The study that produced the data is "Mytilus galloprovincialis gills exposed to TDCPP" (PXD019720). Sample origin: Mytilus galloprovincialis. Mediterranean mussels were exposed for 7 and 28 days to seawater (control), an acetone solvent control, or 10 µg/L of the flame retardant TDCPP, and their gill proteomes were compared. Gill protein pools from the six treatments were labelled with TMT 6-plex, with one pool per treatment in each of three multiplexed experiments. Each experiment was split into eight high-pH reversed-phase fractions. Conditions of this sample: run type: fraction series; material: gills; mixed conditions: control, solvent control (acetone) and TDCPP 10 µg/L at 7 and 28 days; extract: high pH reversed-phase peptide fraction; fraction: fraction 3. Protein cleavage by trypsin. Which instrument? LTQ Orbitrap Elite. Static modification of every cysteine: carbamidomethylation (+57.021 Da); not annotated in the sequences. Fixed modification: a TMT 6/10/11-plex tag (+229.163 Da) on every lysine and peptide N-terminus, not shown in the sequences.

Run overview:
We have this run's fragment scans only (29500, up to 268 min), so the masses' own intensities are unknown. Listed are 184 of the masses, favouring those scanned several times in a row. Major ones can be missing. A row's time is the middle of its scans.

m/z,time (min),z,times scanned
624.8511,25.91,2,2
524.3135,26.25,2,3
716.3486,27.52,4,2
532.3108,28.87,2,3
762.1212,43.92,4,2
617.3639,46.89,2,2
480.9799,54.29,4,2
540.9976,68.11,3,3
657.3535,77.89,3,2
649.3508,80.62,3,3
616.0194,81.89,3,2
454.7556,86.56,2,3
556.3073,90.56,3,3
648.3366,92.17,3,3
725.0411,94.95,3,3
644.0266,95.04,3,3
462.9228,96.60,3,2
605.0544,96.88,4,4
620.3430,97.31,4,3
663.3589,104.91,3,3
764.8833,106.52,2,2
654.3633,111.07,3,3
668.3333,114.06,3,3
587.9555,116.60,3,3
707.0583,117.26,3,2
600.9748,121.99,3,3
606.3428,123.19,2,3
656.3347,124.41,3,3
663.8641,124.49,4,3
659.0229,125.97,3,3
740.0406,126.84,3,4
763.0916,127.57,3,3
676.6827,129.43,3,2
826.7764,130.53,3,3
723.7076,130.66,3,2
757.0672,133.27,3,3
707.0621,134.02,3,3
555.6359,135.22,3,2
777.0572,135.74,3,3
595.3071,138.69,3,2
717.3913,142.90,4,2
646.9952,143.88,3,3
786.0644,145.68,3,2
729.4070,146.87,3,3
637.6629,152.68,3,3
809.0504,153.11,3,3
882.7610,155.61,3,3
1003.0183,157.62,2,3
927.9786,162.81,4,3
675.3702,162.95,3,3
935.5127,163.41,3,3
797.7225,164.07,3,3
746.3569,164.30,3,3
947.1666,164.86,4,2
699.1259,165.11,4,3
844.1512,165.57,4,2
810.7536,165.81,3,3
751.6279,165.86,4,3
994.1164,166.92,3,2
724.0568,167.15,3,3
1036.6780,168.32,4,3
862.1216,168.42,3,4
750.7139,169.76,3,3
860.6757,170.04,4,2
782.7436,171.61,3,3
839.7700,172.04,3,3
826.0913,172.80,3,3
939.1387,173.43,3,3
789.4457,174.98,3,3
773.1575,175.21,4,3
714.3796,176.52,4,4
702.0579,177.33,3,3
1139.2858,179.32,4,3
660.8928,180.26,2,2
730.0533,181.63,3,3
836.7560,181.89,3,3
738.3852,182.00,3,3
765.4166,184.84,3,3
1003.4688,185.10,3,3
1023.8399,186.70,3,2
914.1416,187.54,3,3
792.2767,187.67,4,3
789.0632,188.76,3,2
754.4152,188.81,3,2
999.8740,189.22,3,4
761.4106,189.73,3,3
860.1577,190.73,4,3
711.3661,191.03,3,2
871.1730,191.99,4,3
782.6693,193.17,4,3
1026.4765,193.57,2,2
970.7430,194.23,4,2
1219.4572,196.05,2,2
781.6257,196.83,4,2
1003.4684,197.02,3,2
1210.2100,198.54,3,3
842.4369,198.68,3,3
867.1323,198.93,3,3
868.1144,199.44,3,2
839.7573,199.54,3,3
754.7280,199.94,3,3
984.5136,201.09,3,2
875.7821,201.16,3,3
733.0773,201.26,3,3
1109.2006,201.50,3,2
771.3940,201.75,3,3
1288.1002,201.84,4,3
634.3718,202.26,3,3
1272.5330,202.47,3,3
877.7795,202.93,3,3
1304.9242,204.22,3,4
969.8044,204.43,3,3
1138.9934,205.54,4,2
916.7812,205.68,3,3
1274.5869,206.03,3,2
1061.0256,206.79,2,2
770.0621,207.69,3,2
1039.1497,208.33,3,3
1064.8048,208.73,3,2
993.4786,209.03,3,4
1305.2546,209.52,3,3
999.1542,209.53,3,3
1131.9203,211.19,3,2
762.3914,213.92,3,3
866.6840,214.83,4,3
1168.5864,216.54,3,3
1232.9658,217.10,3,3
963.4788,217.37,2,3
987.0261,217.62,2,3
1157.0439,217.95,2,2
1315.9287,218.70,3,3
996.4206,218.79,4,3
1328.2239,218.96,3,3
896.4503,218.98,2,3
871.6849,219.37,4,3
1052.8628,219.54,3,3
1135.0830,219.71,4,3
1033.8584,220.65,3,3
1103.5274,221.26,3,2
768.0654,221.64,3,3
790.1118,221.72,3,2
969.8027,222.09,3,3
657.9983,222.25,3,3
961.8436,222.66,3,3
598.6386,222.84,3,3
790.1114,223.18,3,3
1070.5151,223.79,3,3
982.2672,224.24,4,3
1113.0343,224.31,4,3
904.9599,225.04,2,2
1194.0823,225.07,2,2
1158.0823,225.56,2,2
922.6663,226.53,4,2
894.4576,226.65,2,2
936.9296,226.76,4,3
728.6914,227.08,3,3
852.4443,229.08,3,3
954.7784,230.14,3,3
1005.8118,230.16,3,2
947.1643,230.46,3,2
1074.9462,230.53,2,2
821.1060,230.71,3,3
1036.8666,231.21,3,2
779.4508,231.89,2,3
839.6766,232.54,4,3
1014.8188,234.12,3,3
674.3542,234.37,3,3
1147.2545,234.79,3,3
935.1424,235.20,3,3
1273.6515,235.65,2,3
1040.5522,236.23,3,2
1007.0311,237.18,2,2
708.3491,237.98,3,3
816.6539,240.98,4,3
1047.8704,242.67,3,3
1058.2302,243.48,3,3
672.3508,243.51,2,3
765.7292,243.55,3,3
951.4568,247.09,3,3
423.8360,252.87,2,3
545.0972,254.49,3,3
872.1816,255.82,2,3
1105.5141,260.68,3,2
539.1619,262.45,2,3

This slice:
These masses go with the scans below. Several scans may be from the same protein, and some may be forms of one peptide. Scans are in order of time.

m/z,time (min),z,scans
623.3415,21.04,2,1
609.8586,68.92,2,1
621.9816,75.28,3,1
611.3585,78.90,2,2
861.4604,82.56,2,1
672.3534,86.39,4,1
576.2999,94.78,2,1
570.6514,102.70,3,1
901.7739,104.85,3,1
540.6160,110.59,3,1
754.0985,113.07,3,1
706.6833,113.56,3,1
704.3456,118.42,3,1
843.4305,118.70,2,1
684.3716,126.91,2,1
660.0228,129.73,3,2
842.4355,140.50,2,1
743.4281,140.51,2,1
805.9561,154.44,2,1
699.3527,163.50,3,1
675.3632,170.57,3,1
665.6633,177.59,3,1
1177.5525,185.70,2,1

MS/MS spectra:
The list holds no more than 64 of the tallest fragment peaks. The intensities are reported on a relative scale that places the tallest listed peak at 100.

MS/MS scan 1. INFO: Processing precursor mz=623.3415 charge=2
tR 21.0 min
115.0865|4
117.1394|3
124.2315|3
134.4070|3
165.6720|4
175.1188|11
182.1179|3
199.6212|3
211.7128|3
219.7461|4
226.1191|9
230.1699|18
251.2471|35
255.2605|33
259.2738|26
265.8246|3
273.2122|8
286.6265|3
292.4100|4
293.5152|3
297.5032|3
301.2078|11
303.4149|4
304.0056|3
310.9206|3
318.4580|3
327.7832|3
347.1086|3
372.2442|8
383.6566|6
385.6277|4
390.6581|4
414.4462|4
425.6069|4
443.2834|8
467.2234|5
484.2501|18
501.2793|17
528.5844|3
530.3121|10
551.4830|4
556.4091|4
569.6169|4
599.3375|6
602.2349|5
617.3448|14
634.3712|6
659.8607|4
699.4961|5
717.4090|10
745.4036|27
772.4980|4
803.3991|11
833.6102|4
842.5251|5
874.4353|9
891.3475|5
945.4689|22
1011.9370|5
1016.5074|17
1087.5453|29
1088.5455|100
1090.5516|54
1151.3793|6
First choice: AAASSQPQTR
Reliability: 99%
Protein: Uncharacterized protein (MGAL_10B011262, A0A8B6BQZ3)
Identified fragments:
* 175.1188 = y1
* 230.1699 = whole tag
* 273.2122 = a1
* 301.2078 = b1
* 372.2442 = b2
* 443.2834 = b3
* 484.2501 = y4-NH3
* 501.2793 = y4
* 530.3121 = b4
* 599.3375 = b5-H2O
* 617.3448 = b5
* 717.4090 = a6
* 745.4036 = b6
* 803.3991 = y7
* 874.4353 = y8
* 945.4689 = y9

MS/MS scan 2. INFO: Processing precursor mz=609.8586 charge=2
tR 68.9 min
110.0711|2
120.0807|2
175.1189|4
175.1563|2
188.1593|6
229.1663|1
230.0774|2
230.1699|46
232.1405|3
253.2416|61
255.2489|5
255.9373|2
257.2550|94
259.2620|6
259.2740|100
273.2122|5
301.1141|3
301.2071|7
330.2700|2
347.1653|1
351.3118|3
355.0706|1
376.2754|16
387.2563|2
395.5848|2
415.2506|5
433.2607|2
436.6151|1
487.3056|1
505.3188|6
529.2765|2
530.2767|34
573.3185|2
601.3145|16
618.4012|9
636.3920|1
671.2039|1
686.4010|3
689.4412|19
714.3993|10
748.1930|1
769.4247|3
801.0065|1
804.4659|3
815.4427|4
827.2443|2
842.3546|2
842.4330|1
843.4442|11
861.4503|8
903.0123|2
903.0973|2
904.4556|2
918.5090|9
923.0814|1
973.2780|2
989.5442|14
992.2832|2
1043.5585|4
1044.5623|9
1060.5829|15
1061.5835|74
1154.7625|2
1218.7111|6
First choice: ANDALEK
Reliability: 99%
Protein: Uncharacterized protein (MGAL_10B088817, A0A8B6HEA1)
Identified fragments:
* 230.1699 = whole tag
* 273.2122 = a1
* 301.1141 = int(NDA)
* 301.2071 = b1
* 376.2754 = y1
* 387.2563 = a2
* 415.2506 = b2
* 487.3056 = y2-H2O
* 505.3188 = y2
* 530.2767 = b3
* 573.3185 = a4
* 601.3145 = b4
* 618.4012 = y3
* 686.4010 = a5
* 689.4412 = y4
* 714.3993 = b5
* 804.4659 = y5
* 815.4427 = a6
* 843.4442 = b6
* 918.5090 = y6
* 1218.7111 = precursor

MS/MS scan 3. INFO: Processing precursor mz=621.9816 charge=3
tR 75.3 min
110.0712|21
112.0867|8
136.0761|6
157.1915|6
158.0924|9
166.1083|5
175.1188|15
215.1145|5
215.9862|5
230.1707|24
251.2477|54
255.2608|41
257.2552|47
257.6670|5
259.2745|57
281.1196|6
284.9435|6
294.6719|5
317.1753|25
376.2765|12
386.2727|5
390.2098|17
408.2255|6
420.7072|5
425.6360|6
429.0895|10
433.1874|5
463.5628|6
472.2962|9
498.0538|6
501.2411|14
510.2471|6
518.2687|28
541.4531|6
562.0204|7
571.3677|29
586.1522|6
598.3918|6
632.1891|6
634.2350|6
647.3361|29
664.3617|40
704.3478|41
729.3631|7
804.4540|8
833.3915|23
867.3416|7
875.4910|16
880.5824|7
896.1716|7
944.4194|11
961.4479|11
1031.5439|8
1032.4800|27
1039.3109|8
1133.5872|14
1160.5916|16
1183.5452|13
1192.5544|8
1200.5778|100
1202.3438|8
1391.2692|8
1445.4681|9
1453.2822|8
First choice: RYDPAAQEWQGTGR
Reliability: 99%
Protein: Uncharacterized protein (MGAL_10B092279A, A0A8B6EYB0)
Identified fragments:
* 112.0867 = R-NH3 immonium
* 136.0761 = Y immonium
* 158.0924 = y1-NH3
* 175.1188 = y1
* 215.1145 = y2-NH3
* 230.1707 = whole tag
* 386.2727 = b1
* 390.2098 = y4
* 501.2411 = y5-NH3
* 518.2687 = y5
* 647.3361 = b3-NH3
* 664.3617 = b3
* 704.3478 = y6
* 833.3915 = y7
* 944.4194 = y8-NH3
* 961.4479 = y8
* 1031.5439 = b7
* 1032.4800 = y9
* 1160.5916 = b8
* 1183.5452 = y11-NH3
* 1200.5778 = y11

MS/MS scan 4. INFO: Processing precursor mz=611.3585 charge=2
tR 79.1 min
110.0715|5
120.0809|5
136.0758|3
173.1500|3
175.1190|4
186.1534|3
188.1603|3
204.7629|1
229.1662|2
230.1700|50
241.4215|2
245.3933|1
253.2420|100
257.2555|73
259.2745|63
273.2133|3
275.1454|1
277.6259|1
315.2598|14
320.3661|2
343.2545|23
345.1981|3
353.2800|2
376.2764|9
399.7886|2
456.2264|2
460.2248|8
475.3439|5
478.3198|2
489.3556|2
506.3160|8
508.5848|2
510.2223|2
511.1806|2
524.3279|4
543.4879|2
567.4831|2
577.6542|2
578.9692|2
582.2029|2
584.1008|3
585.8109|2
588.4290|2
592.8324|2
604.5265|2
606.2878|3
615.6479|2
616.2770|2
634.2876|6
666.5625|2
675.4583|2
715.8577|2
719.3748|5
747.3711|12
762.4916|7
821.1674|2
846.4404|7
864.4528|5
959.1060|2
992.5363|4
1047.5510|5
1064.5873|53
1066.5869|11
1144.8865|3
First choice: DDSSLVK
Reliability: 90%
Protein: Poly [ADP-ribose] polymerase (MGAL_10B072802, A0A8B6CNC1)
Identified fragments:
* 230.1700 = whole tag
* 345.1981 = b1
* 376.2764 = y1
* 460.2248 = b2
* 475.3439 = y2
* 588.4290 = y3
* 616.2770 = b4-H2O
* 634.2876 = b4
* 675.4583 = y4
* 719.3748 = a5
* 747.3711 = b5
* 762.4916 = y5
* 846.4404 = b6

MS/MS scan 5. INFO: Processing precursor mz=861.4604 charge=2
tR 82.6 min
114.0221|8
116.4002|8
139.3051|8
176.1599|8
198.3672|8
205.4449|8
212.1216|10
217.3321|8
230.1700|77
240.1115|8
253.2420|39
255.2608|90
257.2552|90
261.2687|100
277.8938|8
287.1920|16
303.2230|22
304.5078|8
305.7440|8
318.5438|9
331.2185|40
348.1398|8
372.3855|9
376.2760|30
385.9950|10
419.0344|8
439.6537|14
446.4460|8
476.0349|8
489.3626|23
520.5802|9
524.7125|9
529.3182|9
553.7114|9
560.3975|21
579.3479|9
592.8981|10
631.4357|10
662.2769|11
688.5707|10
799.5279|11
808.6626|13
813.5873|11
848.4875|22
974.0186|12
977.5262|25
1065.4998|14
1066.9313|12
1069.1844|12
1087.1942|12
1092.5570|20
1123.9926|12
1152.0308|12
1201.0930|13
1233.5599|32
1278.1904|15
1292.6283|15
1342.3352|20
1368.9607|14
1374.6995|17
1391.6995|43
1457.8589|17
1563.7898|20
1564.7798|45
First choice: TPTTDEGCAAIK
Reliability: 99%
Protein: Uncharacterized protein (MGAL_10B040791, A0A8B6BI58)
Identified fragments:
* 230.1700 = whole tag
* 303.2230 = a1
* 331.2185 = b1
* 376.2760 = y1
* 489.3626 = y2
* 529.3182 = b3
* 560.3975 = y3
* 631.4357 = y4
* 848.4875 = y6
* 977.5262 = y7
* 1092.5570 = y8
* 1233.5599 = b10
* 1391.6995 = y11

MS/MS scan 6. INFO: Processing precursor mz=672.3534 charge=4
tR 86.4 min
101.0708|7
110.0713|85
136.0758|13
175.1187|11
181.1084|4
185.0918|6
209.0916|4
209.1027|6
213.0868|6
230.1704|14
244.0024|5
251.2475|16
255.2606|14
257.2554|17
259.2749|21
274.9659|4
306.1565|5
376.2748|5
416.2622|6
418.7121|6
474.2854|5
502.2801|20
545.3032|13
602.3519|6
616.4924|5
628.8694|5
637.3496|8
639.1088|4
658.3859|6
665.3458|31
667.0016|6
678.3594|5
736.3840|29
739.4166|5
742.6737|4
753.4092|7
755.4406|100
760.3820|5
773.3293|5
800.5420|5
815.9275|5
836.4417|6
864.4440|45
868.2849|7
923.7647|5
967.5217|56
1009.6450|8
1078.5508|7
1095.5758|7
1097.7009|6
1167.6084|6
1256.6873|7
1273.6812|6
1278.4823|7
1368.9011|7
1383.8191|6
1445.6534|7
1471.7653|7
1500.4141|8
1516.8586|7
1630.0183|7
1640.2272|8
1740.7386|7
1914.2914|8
First choice: GNTYAQHTLPAHAQPDPIEIQR
Reliability: 99%
Protein: Radial spoke 3 protein (MGAL_10B012158, A0A8B6HJ18)
Identified fragments:
* 101.0708 = Q immonium
* 110.0713 = H immonium
* 136.0758 = Y immonium
* 175.1187 = y1
* 181.1084 = int(AH-CO)
* 185.0918 = int(PD-CO)
* 209.1027 = int(AH)
* 213.0868 = int(PD)
* 230.1704 = whole tag
* 306.1565 = int(PAH)
* 416.2622 = y3
* 474.2854 = a3
* 502.2801 = b3
* 545.3032 = y4
* 637.3496 = a4
* 658.3859 = y5
* 665.3458 = b4
* 736.3840 = b5
* 755.4406 = y6
* 836.4417 = a6
* 864.4440 = b6
* 967.5217 = y8
* 1078.5508 = y9-NH3
* 1095.5758 = y9
* 1471.7653 = y13

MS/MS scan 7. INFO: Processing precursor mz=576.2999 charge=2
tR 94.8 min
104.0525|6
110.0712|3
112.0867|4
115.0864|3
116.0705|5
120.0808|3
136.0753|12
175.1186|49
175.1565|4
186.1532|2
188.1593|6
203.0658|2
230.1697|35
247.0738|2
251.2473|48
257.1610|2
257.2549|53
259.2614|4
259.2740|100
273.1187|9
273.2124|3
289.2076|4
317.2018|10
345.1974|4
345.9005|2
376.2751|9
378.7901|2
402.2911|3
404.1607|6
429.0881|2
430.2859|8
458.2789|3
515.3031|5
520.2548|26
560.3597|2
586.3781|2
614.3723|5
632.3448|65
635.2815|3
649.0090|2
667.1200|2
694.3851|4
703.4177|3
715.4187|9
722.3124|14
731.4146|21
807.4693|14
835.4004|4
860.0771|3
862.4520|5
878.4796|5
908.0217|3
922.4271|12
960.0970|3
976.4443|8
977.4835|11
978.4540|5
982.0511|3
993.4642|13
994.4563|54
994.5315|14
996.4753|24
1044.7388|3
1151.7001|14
First choice: SISDVMDR
Reliability: 99%
Protein: Phosducin domain-containing protein (MGAL_10B037432, A0A8B6CPT8)
Identified fragments:
* 104.0525 = M immonium
* 112.0867 = R-NH3 immonium
* 175.1186 = y1
* 230.1697 = whole tag
* 273.1187 = y2-NH3
* 289.2076 = a1
* 317.2018 = b1
* 402.2911 = a2
* 404.1607 = y3-NH3
* 430.2859 = b2
* 520.2548 = y4
* 632.3448 = b4
* 635.2815 = y5
* 703.4177 = a5
* 722.3124 = y6
* 731.4146 = b5
* 835.4004 = y7
* 862.4520 = b6
* 977.4835 = b7

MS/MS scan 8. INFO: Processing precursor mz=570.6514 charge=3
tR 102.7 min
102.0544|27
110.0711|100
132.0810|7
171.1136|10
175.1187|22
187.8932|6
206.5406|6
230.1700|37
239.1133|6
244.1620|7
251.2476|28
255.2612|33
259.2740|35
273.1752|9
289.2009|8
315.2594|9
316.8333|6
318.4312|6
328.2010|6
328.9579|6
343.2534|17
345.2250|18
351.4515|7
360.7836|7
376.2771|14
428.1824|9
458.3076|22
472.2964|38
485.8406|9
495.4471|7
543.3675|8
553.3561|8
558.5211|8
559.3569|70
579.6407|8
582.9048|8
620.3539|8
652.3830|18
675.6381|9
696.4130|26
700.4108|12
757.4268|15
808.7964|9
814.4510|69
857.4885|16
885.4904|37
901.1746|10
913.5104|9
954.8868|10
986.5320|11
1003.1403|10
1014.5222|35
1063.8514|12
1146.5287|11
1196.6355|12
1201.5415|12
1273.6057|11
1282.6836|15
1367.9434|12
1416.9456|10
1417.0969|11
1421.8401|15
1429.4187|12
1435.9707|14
First choice: IEVEGGAEHTIGLR
Reliability: 99%
Protein: Nephrocystin-4 (MGAL_10B044719, A0A8B6CNR5)
Identified fragments:
* 102.0544 = E immonium
* 110.0711 = H immonium
* 171.1136 = int(IG)
* 175.1187 = y1
* 230.1700 = whole tag
* 239.1133 = int(HT)
* 315.2594 = a1
* 328.2010 = y3-NH3
* 343.2534 = b1
* 345.2250 = y3
* 458.3076 = y4
* 472.2964 = b2
* 543.3675 = a3
* 553.3561 = b3-H2O
* 559.3569 = y5
* 696.4130 = y6
* 700.4108 = b4
* 757.4268 = b5
* 814.4510 = b6
* 857.4885 = a7
* 885.4904 = b7
* 986.5320 = a8
* 1014.5222 = b8

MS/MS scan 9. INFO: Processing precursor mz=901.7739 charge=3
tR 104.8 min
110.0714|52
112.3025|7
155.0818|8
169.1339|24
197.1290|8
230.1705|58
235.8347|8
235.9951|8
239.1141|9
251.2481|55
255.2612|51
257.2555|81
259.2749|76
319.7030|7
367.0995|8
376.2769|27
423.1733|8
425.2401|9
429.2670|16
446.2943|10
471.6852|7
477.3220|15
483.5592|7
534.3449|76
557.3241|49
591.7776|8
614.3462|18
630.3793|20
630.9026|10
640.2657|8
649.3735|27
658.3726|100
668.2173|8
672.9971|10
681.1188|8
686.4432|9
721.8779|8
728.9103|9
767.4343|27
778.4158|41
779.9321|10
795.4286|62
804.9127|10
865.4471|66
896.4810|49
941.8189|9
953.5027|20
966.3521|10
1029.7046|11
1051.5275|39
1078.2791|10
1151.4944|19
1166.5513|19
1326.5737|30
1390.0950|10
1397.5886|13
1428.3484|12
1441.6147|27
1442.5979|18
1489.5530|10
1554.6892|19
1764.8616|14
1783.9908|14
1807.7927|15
First choice: AQQTHTGPVLDCDWSEDGTK
Reliability: 99%
Protein: mRNA export factor (MGAL_10B068735, A0A8B6E2J0)
Identified fragments:
* 110.0714 = H immonium
* 155.0818 = int(GP)
* 169.1339 = int(PV-CO)
* 197.1290 = int(PV)
* 230.1705 = whole tag
* 239.1141 = int(TH)
* 376.2769 = y1
* 425.2401 = int(PVLD)
* 429.2670 = b2
* 477.3220 = y2
* 534.3449 = y3
* 557.3241 = b3
* 630.3793 = a4
* 649.3735 = y4
* 658.3726 = b4
* 767.4343 = a5
* 778.4158 = y5
* 795.4286 = b5
* 865.4471 = y6
* 896.4810 = b6
* 953.5027 = b7
* 1051.5275 = y7
* 1166.5513 = y8
* 1326.5737 = y9
* 1441.6147 = y10
* 1554.6892 = y11

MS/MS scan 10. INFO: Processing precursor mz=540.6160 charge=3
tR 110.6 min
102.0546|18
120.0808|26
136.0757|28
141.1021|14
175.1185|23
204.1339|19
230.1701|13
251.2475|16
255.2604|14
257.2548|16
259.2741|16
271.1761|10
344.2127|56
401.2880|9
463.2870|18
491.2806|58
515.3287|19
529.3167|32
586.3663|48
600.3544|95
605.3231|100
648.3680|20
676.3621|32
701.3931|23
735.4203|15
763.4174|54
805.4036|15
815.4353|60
First choice: NFNAENDANILR
Reliability: 99%
Protein: Annexin (MGAL_10B077544, A0A8B6CAA6)
Identified fragments:
* 102.0546 = E immonium
* 120.0808 = F immonium
* 175.1185 = y1
* 230.1701 = whole tag
* 271.1761 = y2-NH3
* 344.2127 = b1
* 401.2880 = y3
* 463.2870 = a2
* 491.2806 = b2
* 515.3287 = y4
* 586.3663 = y5
* 605.3231 = b3
* 648.3680 = a4
* 676.3621 = b4
* 701.3931 = y6
* 805.4036 = b5
* 815.4353 = y7

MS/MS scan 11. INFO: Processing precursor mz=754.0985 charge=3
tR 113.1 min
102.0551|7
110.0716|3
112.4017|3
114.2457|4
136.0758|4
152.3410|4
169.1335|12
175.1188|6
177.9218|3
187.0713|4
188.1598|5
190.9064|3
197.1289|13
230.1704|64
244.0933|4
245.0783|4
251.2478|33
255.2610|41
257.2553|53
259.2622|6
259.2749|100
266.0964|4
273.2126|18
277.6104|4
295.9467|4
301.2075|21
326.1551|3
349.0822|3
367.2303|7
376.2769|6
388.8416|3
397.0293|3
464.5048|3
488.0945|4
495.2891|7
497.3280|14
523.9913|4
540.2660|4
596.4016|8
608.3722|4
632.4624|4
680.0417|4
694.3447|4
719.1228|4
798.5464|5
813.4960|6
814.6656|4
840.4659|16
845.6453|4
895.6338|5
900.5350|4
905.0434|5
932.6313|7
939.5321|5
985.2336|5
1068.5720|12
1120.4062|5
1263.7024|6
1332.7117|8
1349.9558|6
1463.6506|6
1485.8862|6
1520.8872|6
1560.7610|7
First choice: APVVEDVEMEQAKK
Reliability: 99%
Protein: Small heat shock protein 24.1 (G3GAE5)
Identified fragments:
* 102.0551 = E immonium
* 230.1704 = whole tag
* 273.2126 = a1
* 301.2075 = b1
* 376.2769 = y1
* 497.3280 = b3
* 596.4016 = b4
* 840.4659 = b6
* 932.6313 = y4
* 939.5321 = b7
* 1068.5720 = b8

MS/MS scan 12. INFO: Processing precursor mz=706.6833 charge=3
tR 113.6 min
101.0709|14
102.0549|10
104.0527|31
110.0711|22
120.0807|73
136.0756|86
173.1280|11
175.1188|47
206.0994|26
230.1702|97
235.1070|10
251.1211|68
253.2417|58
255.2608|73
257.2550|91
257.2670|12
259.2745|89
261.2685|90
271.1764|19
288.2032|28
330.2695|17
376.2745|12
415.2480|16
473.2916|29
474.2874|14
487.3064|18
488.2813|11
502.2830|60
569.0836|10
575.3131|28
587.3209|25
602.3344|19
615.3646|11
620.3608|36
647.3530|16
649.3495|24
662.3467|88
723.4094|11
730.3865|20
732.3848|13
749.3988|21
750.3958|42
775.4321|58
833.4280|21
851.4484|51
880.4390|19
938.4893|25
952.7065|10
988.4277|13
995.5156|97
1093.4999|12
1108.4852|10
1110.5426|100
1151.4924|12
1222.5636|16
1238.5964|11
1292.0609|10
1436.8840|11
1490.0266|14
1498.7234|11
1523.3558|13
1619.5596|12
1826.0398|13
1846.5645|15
First choice: ANSFTTVYLDDTDDRR
Reliability: 85%
Protein: MACPF domain-containing protein (MGAL_10B041098, A0A8B6H884)
Identified fragments:
* 120.0807 = F immonium
* 136.0756 = Y immonium
* 175.1188 = y1
* 230.1702 = whole tag
* 415.2480 = b2
* 474.2874 = a3
* 502.2830 = b3
* 649.3495 = b4
* 732.3848 = b5-H2O
* 750.3958 = b5
* 833.4280 = b6-H2O
* 851.4484 = b6
* 988.4277 = y8-NH3
* 1151.4924 = y9-NH3

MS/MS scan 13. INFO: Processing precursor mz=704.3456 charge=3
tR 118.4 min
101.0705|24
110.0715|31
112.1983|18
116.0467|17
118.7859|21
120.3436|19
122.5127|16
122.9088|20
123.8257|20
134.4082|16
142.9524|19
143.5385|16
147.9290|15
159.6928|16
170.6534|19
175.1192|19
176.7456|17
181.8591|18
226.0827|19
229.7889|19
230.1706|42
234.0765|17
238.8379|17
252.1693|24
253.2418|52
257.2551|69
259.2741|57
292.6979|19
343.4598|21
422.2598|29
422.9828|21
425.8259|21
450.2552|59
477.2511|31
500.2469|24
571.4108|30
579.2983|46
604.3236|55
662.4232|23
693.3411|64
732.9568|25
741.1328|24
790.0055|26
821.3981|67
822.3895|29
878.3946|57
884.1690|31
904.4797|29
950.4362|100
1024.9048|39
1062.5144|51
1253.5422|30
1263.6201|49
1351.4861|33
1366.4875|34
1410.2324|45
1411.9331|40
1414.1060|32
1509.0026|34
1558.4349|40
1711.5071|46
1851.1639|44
First choice: GYENQEVALNCGQMLR
Reliability: 99%
Protein: Calcium binding protein 39 (MGAL_10B079328, A0A8B6E768)
Identified fragments:
* 101.0705 = Q immonium
* 175.1192 = y1
* 230.1706 = whole tag
* 422.2598 = a2
* 450.2552 = b2
* 579.2983 = b3
* 604.3236 = y5
* 693.3411 = b4
* 821.3981 = b5
* 822.3895 = y14-H2O²⁺
* 878.3946 = y7
* 950.4362 = b6
* 1062.5144 = y9

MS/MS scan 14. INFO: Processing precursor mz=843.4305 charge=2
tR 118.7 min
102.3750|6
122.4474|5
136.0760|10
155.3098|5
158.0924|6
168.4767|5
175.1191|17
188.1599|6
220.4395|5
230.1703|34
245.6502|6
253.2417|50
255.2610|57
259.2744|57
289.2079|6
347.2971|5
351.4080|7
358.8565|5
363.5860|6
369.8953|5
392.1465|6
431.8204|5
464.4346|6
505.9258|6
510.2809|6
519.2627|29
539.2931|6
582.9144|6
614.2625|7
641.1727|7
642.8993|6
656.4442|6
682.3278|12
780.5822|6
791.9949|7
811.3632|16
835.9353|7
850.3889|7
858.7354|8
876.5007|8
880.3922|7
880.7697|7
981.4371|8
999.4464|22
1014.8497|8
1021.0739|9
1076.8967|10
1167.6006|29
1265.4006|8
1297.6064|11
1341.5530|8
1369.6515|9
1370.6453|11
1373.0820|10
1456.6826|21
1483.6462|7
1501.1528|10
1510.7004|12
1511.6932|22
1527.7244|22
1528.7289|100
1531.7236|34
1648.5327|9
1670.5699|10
First choice: SSDYESTIGQLTR
Reliability: 99%
Protein: Paramyosin (catchin, Q9U0S5)
Identified fragments:
* 136.0760 = Y immonium
* 158.0924 = y1-NH3
* 175.1191 = y1
* 230.1703 = whole tag
* 289.2079 = a1
* 519.2627 = b3
* 682.3278 = b4
* 811.3632 = b5
* 880.3922 = b6-H2O
* 981.4371 = b7-H2O
* 999.4464 = b7
* 1167.6006 = y10
* 1297.6064 = b10
* 1369.6515 = y12
* 1370.6453 = y12 isotope

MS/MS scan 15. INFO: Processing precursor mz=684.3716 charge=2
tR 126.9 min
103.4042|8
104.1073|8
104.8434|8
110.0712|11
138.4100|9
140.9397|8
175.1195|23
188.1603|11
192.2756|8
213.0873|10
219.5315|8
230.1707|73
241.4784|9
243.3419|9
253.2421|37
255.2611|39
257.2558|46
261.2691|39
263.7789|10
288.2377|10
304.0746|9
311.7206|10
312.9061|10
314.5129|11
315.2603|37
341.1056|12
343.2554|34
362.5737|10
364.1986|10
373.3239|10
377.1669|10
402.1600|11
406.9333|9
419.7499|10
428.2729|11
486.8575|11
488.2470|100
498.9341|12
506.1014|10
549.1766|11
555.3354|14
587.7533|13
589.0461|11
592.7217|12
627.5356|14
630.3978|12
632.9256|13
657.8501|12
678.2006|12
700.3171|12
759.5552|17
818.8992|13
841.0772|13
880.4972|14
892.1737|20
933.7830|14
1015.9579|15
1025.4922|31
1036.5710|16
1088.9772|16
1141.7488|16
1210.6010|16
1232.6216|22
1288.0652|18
First choice: IPDLPDPESR
Reliability: 65%
Protein: Oxysterol-binding protein (MGAL_10B039438, A0A8B6CT67), if the peptide is right
Identified fragments:
* 175.1195 = y1
* 230.1707 = whole tag
* 315.2603 = a1
* 343.2554 = b1
* 488.2470 = y4
* 555.3354 = b3
* 880.4972 = b6
* 1025.4922 = y9

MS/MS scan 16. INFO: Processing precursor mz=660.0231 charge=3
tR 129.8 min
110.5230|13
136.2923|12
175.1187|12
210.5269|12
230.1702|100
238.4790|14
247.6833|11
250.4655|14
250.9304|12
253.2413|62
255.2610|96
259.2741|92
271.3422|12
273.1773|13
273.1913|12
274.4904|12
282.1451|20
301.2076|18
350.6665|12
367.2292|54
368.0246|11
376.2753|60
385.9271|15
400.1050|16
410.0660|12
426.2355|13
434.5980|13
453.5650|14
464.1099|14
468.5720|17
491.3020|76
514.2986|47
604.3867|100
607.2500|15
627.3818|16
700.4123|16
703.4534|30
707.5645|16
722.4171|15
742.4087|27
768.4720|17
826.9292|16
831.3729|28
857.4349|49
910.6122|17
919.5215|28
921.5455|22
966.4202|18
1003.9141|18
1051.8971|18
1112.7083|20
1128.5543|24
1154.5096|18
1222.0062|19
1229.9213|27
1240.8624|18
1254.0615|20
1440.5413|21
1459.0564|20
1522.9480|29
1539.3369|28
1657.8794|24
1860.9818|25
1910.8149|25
First choice: HFIDDTTSEVLDK
Reliability: 99%
Protein: Tumor necrosis factor alpha-induced protein 8-like protein (MGAL_10B030044, A0A8B6EHT2)
Identified fragments:
* 230.1702 = whole tag
* 367.2292 = b1
* 376.2753 = y1
* 491.3020 = y2
* 514.2986 = b2
* 604.3867 = y3
* 627.3818 = b3
* 703.4534 = y4
* 742.4087 = b4
* 857.4349 = b5
* 919.5215 = y6
* 1128.5543 = b8-H2O

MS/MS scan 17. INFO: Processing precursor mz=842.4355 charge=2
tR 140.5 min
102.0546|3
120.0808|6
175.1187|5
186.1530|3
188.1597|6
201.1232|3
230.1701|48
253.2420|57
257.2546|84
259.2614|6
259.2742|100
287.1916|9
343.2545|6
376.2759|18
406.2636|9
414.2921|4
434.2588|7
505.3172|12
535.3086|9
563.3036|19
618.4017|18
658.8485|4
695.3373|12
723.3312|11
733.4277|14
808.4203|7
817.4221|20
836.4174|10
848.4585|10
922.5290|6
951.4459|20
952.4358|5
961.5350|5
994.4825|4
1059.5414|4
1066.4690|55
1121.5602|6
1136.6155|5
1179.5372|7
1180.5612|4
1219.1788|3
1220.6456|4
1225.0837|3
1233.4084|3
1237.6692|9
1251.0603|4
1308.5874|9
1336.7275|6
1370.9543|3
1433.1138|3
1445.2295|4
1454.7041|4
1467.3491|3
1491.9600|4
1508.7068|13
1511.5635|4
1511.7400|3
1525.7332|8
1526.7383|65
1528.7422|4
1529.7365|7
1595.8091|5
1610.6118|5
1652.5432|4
First choice: GFECLDDIEK
Reliability: 99%
Protein: Poly [ADP-ribose] polymerase (MGAL_10B072802, A0A8B6CNC1)
Identified fragments:
* 102.0546 = E immonium
* 120.0808 = F immonium
* 230.1701 = whole tag
* 287.1916 = b1
* 376.2759 = y1
* 406.2636 = a2
* 434.2588 = b2
* 505.3172 = y2
* 535.3086 = a3
* 563.3036 = b3
* 618.4017 = y3
* 695.3373 = a4
* 723.3312 = b4
* 733.4277 = y4
* 808.4203 = a5
* 836.4174 = b5
* 848.4585 = y5
* 951.4459 = b6
* 961.5350 = y6
* 1066.4690 = b7
* 1121.5602 = y7
* 1179.5372 = b8
* 1308.5874 = b9

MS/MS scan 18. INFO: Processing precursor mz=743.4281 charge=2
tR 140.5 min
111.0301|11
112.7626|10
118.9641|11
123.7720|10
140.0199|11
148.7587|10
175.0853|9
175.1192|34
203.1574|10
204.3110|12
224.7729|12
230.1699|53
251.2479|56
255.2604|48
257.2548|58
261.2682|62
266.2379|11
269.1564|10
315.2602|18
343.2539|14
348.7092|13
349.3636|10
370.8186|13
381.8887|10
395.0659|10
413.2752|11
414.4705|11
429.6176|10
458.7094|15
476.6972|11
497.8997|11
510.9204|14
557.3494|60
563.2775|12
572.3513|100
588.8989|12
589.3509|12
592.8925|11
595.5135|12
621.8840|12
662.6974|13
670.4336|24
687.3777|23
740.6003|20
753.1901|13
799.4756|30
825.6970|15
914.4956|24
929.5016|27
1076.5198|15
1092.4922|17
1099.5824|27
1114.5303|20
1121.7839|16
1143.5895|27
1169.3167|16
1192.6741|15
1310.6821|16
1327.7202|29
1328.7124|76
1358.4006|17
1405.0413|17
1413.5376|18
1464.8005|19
First choice: LVDIEN[+0.9840]GQVLR
Reliability: 99%
Protein: Uncharacterized protein (MGAL_10B069891, A0A8B6E7E0)
Identified fragments:
* 175.1192 = y1
* 230.1699 = whole tag
* 315.2602 = a1
* 343.2539 = b1
* 557.3494 = b3
* 572.3513 = y5
* 670.4336 = b4
* 687.3777 = y6
* 799.4756 = b5
* 914.4956 = b6
* 929.5016 = y8
* 1099.5824 = b8
* 1143.5895 = y10

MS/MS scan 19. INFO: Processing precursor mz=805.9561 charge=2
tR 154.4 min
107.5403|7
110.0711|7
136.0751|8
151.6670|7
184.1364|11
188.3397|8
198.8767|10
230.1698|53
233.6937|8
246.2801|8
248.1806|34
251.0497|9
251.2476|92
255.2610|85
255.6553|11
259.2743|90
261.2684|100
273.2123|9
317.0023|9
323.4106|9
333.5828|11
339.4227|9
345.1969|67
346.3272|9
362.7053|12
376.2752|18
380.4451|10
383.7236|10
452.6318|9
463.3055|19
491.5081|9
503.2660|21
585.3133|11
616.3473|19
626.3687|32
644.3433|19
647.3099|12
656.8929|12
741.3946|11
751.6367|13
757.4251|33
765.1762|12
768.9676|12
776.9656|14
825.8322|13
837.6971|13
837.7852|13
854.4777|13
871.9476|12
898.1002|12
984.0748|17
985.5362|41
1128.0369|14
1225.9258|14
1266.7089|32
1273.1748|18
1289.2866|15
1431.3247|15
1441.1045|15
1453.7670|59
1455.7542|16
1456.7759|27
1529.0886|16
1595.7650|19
First choice: N[+0.9840]GELLLDYSK
Reliability: 99%
Protein: Glucose-6-phosphate isomerase (MGAL_10B071331, A0A8B6H328)
Identified fragments:
* 136.0751 = Y immonium
* 230.1698 = whole tag
* 345.1969 = b1
* 376.2752 = y1
* 463.3055 = y2
* 503.2660 = a3
* 616.3473 = a4
* 626.3687 = y3
* 644.3433 = b4
* 741.3946 = y4
* 757.4251 = b5
* 854.4777 = y5
* 985.5362 = b7
* 1266.7089 = y9

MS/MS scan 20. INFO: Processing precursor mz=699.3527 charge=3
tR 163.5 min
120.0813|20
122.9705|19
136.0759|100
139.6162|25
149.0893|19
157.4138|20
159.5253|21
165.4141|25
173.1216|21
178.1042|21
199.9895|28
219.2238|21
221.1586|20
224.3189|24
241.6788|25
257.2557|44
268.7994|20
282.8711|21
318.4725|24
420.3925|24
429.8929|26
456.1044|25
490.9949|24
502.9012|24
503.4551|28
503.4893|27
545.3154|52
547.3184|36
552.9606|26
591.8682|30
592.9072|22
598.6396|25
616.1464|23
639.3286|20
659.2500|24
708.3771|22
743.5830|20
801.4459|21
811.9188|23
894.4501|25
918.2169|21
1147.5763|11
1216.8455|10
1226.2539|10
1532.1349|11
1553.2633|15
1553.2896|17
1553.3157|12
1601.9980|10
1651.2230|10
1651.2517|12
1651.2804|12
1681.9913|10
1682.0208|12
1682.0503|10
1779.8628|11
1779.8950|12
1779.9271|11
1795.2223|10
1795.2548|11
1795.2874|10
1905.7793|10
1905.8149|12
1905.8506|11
First choice: LSDYEGEYSYLGTTLR
Reliability: 90%
Protein: ATPase AAA-type core domain-containing protein (MGAL_10B040642, A0A8B6F3V5)
Identified fragments:
* 136.0759 = Y immonium
* 545.3154 = b3
* 547.3184 = y5
* 708.3771 = b4
* 894.4501 = b6

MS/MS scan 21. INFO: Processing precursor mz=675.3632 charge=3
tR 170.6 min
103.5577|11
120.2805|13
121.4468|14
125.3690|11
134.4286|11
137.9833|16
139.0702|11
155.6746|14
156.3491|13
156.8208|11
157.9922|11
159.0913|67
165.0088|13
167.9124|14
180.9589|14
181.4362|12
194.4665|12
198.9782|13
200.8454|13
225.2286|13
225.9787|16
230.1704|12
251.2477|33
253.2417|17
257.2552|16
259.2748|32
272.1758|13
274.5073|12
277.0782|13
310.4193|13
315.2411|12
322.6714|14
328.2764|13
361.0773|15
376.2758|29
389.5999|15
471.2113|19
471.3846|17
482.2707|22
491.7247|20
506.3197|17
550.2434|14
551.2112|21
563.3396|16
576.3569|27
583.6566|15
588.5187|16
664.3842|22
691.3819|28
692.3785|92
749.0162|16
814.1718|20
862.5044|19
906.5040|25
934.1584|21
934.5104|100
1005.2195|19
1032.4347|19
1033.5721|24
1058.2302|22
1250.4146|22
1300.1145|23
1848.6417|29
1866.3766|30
First choice: YLGEIEVWNDAEK
Reliability: 99%
Protein: threonine--tRNA ligase (MGAL_10B042601, A0A8B6C556)
Identified fragments:
* 159.0913 = W immonium
* 230.1704 = whole tag
* 376.2758 = y1
* 506.3197 = b2
* 563.3396 = b3
* 576.3569 = y3
* 664.3842 = a4
* 691.3819 = y4
* 692.3785 = b4
* 934.5104 = b6
* 1033.5721 = b7

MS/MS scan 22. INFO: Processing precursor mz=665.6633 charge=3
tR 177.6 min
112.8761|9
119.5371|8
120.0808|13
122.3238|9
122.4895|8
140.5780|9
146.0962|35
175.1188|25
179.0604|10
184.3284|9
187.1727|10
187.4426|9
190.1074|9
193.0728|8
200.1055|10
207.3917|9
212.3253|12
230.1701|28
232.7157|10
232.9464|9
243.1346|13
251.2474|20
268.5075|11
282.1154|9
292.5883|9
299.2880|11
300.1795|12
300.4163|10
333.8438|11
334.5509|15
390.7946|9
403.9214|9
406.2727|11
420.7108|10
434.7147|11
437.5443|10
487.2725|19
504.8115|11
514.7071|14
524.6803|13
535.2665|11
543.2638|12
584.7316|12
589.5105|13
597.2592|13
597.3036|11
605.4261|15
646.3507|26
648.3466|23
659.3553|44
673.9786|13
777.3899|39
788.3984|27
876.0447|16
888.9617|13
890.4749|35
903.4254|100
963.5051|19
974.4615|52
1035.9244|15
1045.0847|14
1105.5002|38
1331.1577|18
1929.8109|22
First choice: GVGTDEDAMIEILCSR
Reliability: 99%
Protein: Annexin (MGAL_10B077544, A0A8B6CAA6)
Identified fragments:
* 175.1188 = y1
* 230.1701 = whole tag
* 535.2665 = y4
* 648.3466 = y5
* 659.3553 = b5
* 777.3899 = y6
* 788.3984 = b6
* 890.4749 = y7
* 903.4254 = b7
* 974.4615 = b8
* 1105.5002 = b9

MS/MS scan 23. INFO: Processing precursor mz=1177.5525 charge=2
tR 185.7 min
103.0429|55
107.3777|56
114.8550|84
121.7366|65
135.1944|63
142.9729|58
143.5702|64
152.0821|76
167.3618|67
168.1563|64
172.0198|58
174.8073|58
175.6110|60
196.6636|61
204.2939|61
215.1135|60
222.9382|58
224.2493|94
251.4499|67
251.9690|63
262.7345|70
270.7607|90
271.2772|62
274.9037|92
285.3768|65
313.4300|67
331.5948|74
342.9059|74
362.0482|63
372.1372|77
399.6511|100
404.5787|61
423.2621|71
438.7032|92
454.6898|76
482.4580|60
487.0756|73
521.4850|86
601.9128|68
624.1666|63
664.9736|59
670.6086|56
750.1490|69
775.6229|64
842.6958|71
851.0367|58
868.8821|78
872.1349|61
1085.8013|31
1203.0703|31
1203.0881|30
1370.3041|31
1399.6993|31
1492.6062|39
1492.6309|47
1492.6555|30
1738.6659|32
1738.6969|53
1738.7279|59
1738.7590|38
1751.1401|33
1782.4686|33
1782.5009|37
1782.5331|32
First choice: no peptide assigned

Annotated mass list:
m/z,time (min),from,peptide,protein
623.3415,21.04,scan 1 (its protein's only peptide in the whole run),AAASSQPQTR,Uncharacterized protein (A0A8B6BQZ3) (rests on one peptide)
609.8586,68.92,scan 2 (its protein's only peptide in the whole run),ANDALEK,Uncharacterized protein (A0A8B6HEA1) (rests on one peptide)
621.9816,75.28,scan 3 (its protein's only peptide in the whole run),RYDPAAQEWQGTGR,Uncharacterized protein (A0A8B6EYB0) (rests on one peptide)
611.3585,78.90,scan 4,DDSSLVK,Poly [ADP-ribose] polymerase (A0A8B6CNC1)
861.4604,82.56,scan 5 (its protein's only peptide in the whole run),TPTTDEGCAAIK,Uncharacterized protein (A0A8B6BI58) (rests on one peptide)
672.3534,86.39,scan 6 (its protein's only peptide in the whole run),GNTYAQHTLPAHAQPDPIEIQR,Radial spoke 3 protein (A0A8B6HJ18) (rests on one peptide)
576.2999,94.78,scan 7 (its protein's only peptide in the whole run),SISDVMDR,Phosducin domain-containing protein (A0A8B6CPT8) (rests on one peptide)
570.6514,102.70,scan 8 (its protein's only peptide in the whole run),IEVEGGAEHTIGLR,Nephrocystin-4 (A0A8B6CNR5) (rests on one peptide)
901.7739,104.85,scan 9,AQQTHTGPVLDCDWSEDGTK,mRNA export factor (A0A8B6E2J0)
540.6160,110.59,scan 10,NFNAENDANILR,Annexin (A0A8B6CAA6)
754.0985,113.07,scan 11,APVVEDVEMEQAKK,Small heat shock protein 24.1 (G3GAE5)
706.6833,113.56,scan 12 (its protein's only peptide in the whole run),ANSFTTVYLDDTDDRR,MACPF domain-containing protein (A0A8B6H884) (rests on one peptide)
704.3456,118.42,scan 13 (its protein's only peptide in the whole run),GYENQEVALNCGQMLR,Calcium binding protein 39 (A0A8B6E768) (rests on one peptide)
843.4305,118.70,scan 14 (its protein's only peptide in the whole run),SSDYESTIGQLTR,catchin (rests on one peptide)
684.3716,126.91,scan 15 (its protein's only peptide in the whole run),IPDLPDPESR (uncertain),"Oxysterol-binding protein (A0A8B6CT67), if the peptide is right (rests on one peptide)"
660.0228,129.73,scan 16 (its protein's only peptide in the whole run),HFIDDTTSEVLDK,Tumor necrosis factor alpha-induced protein 8-like protein (A0A8B6EHT2) (rests on one peptide)
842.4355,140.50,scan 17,GFECLDDIEK,Poly [ADP-ribose] polymerase (A0A8B6CNC1)
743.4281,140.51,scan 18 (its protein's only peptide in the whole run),LVDIEN[+0.9840]GQVLR,Uncharacterized protein (A0A8B6E7E0) (rests on one peptide)
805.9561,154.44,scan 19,N[+0.9840]GELLLDYSK,Glucose-6-phosphate isomerase (A0A8B6H328)
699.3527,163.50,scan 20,LSDYEGEYSYLGTTLR,ATPase AAA-type core domain-containing protein (A0A8B6F3V5)
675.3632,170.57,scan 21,YLGEIEVWNDAEK,threonine--tRNA ligase (A0A8B6C556)
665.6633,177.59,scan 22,GVGTDEDAMIEILCSR,Annexin (A0A8B6CAA6)
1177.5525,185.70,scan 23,unknown,-

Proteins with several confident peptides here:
- Scans 4 and 17: 2 peptides of Poly [ADP-ribose] polymerase (MGAL_10B072802, A0A8B6CNC1). These scans cover residues 223-232 and 449-455 of its 528 residues.
- Scans 10 and 22: 2 peptides of Annexin (MGAL_10B077544, A0A8B6CAA6). These scans cover residues 168-179 and 256-271 of its 488 residues.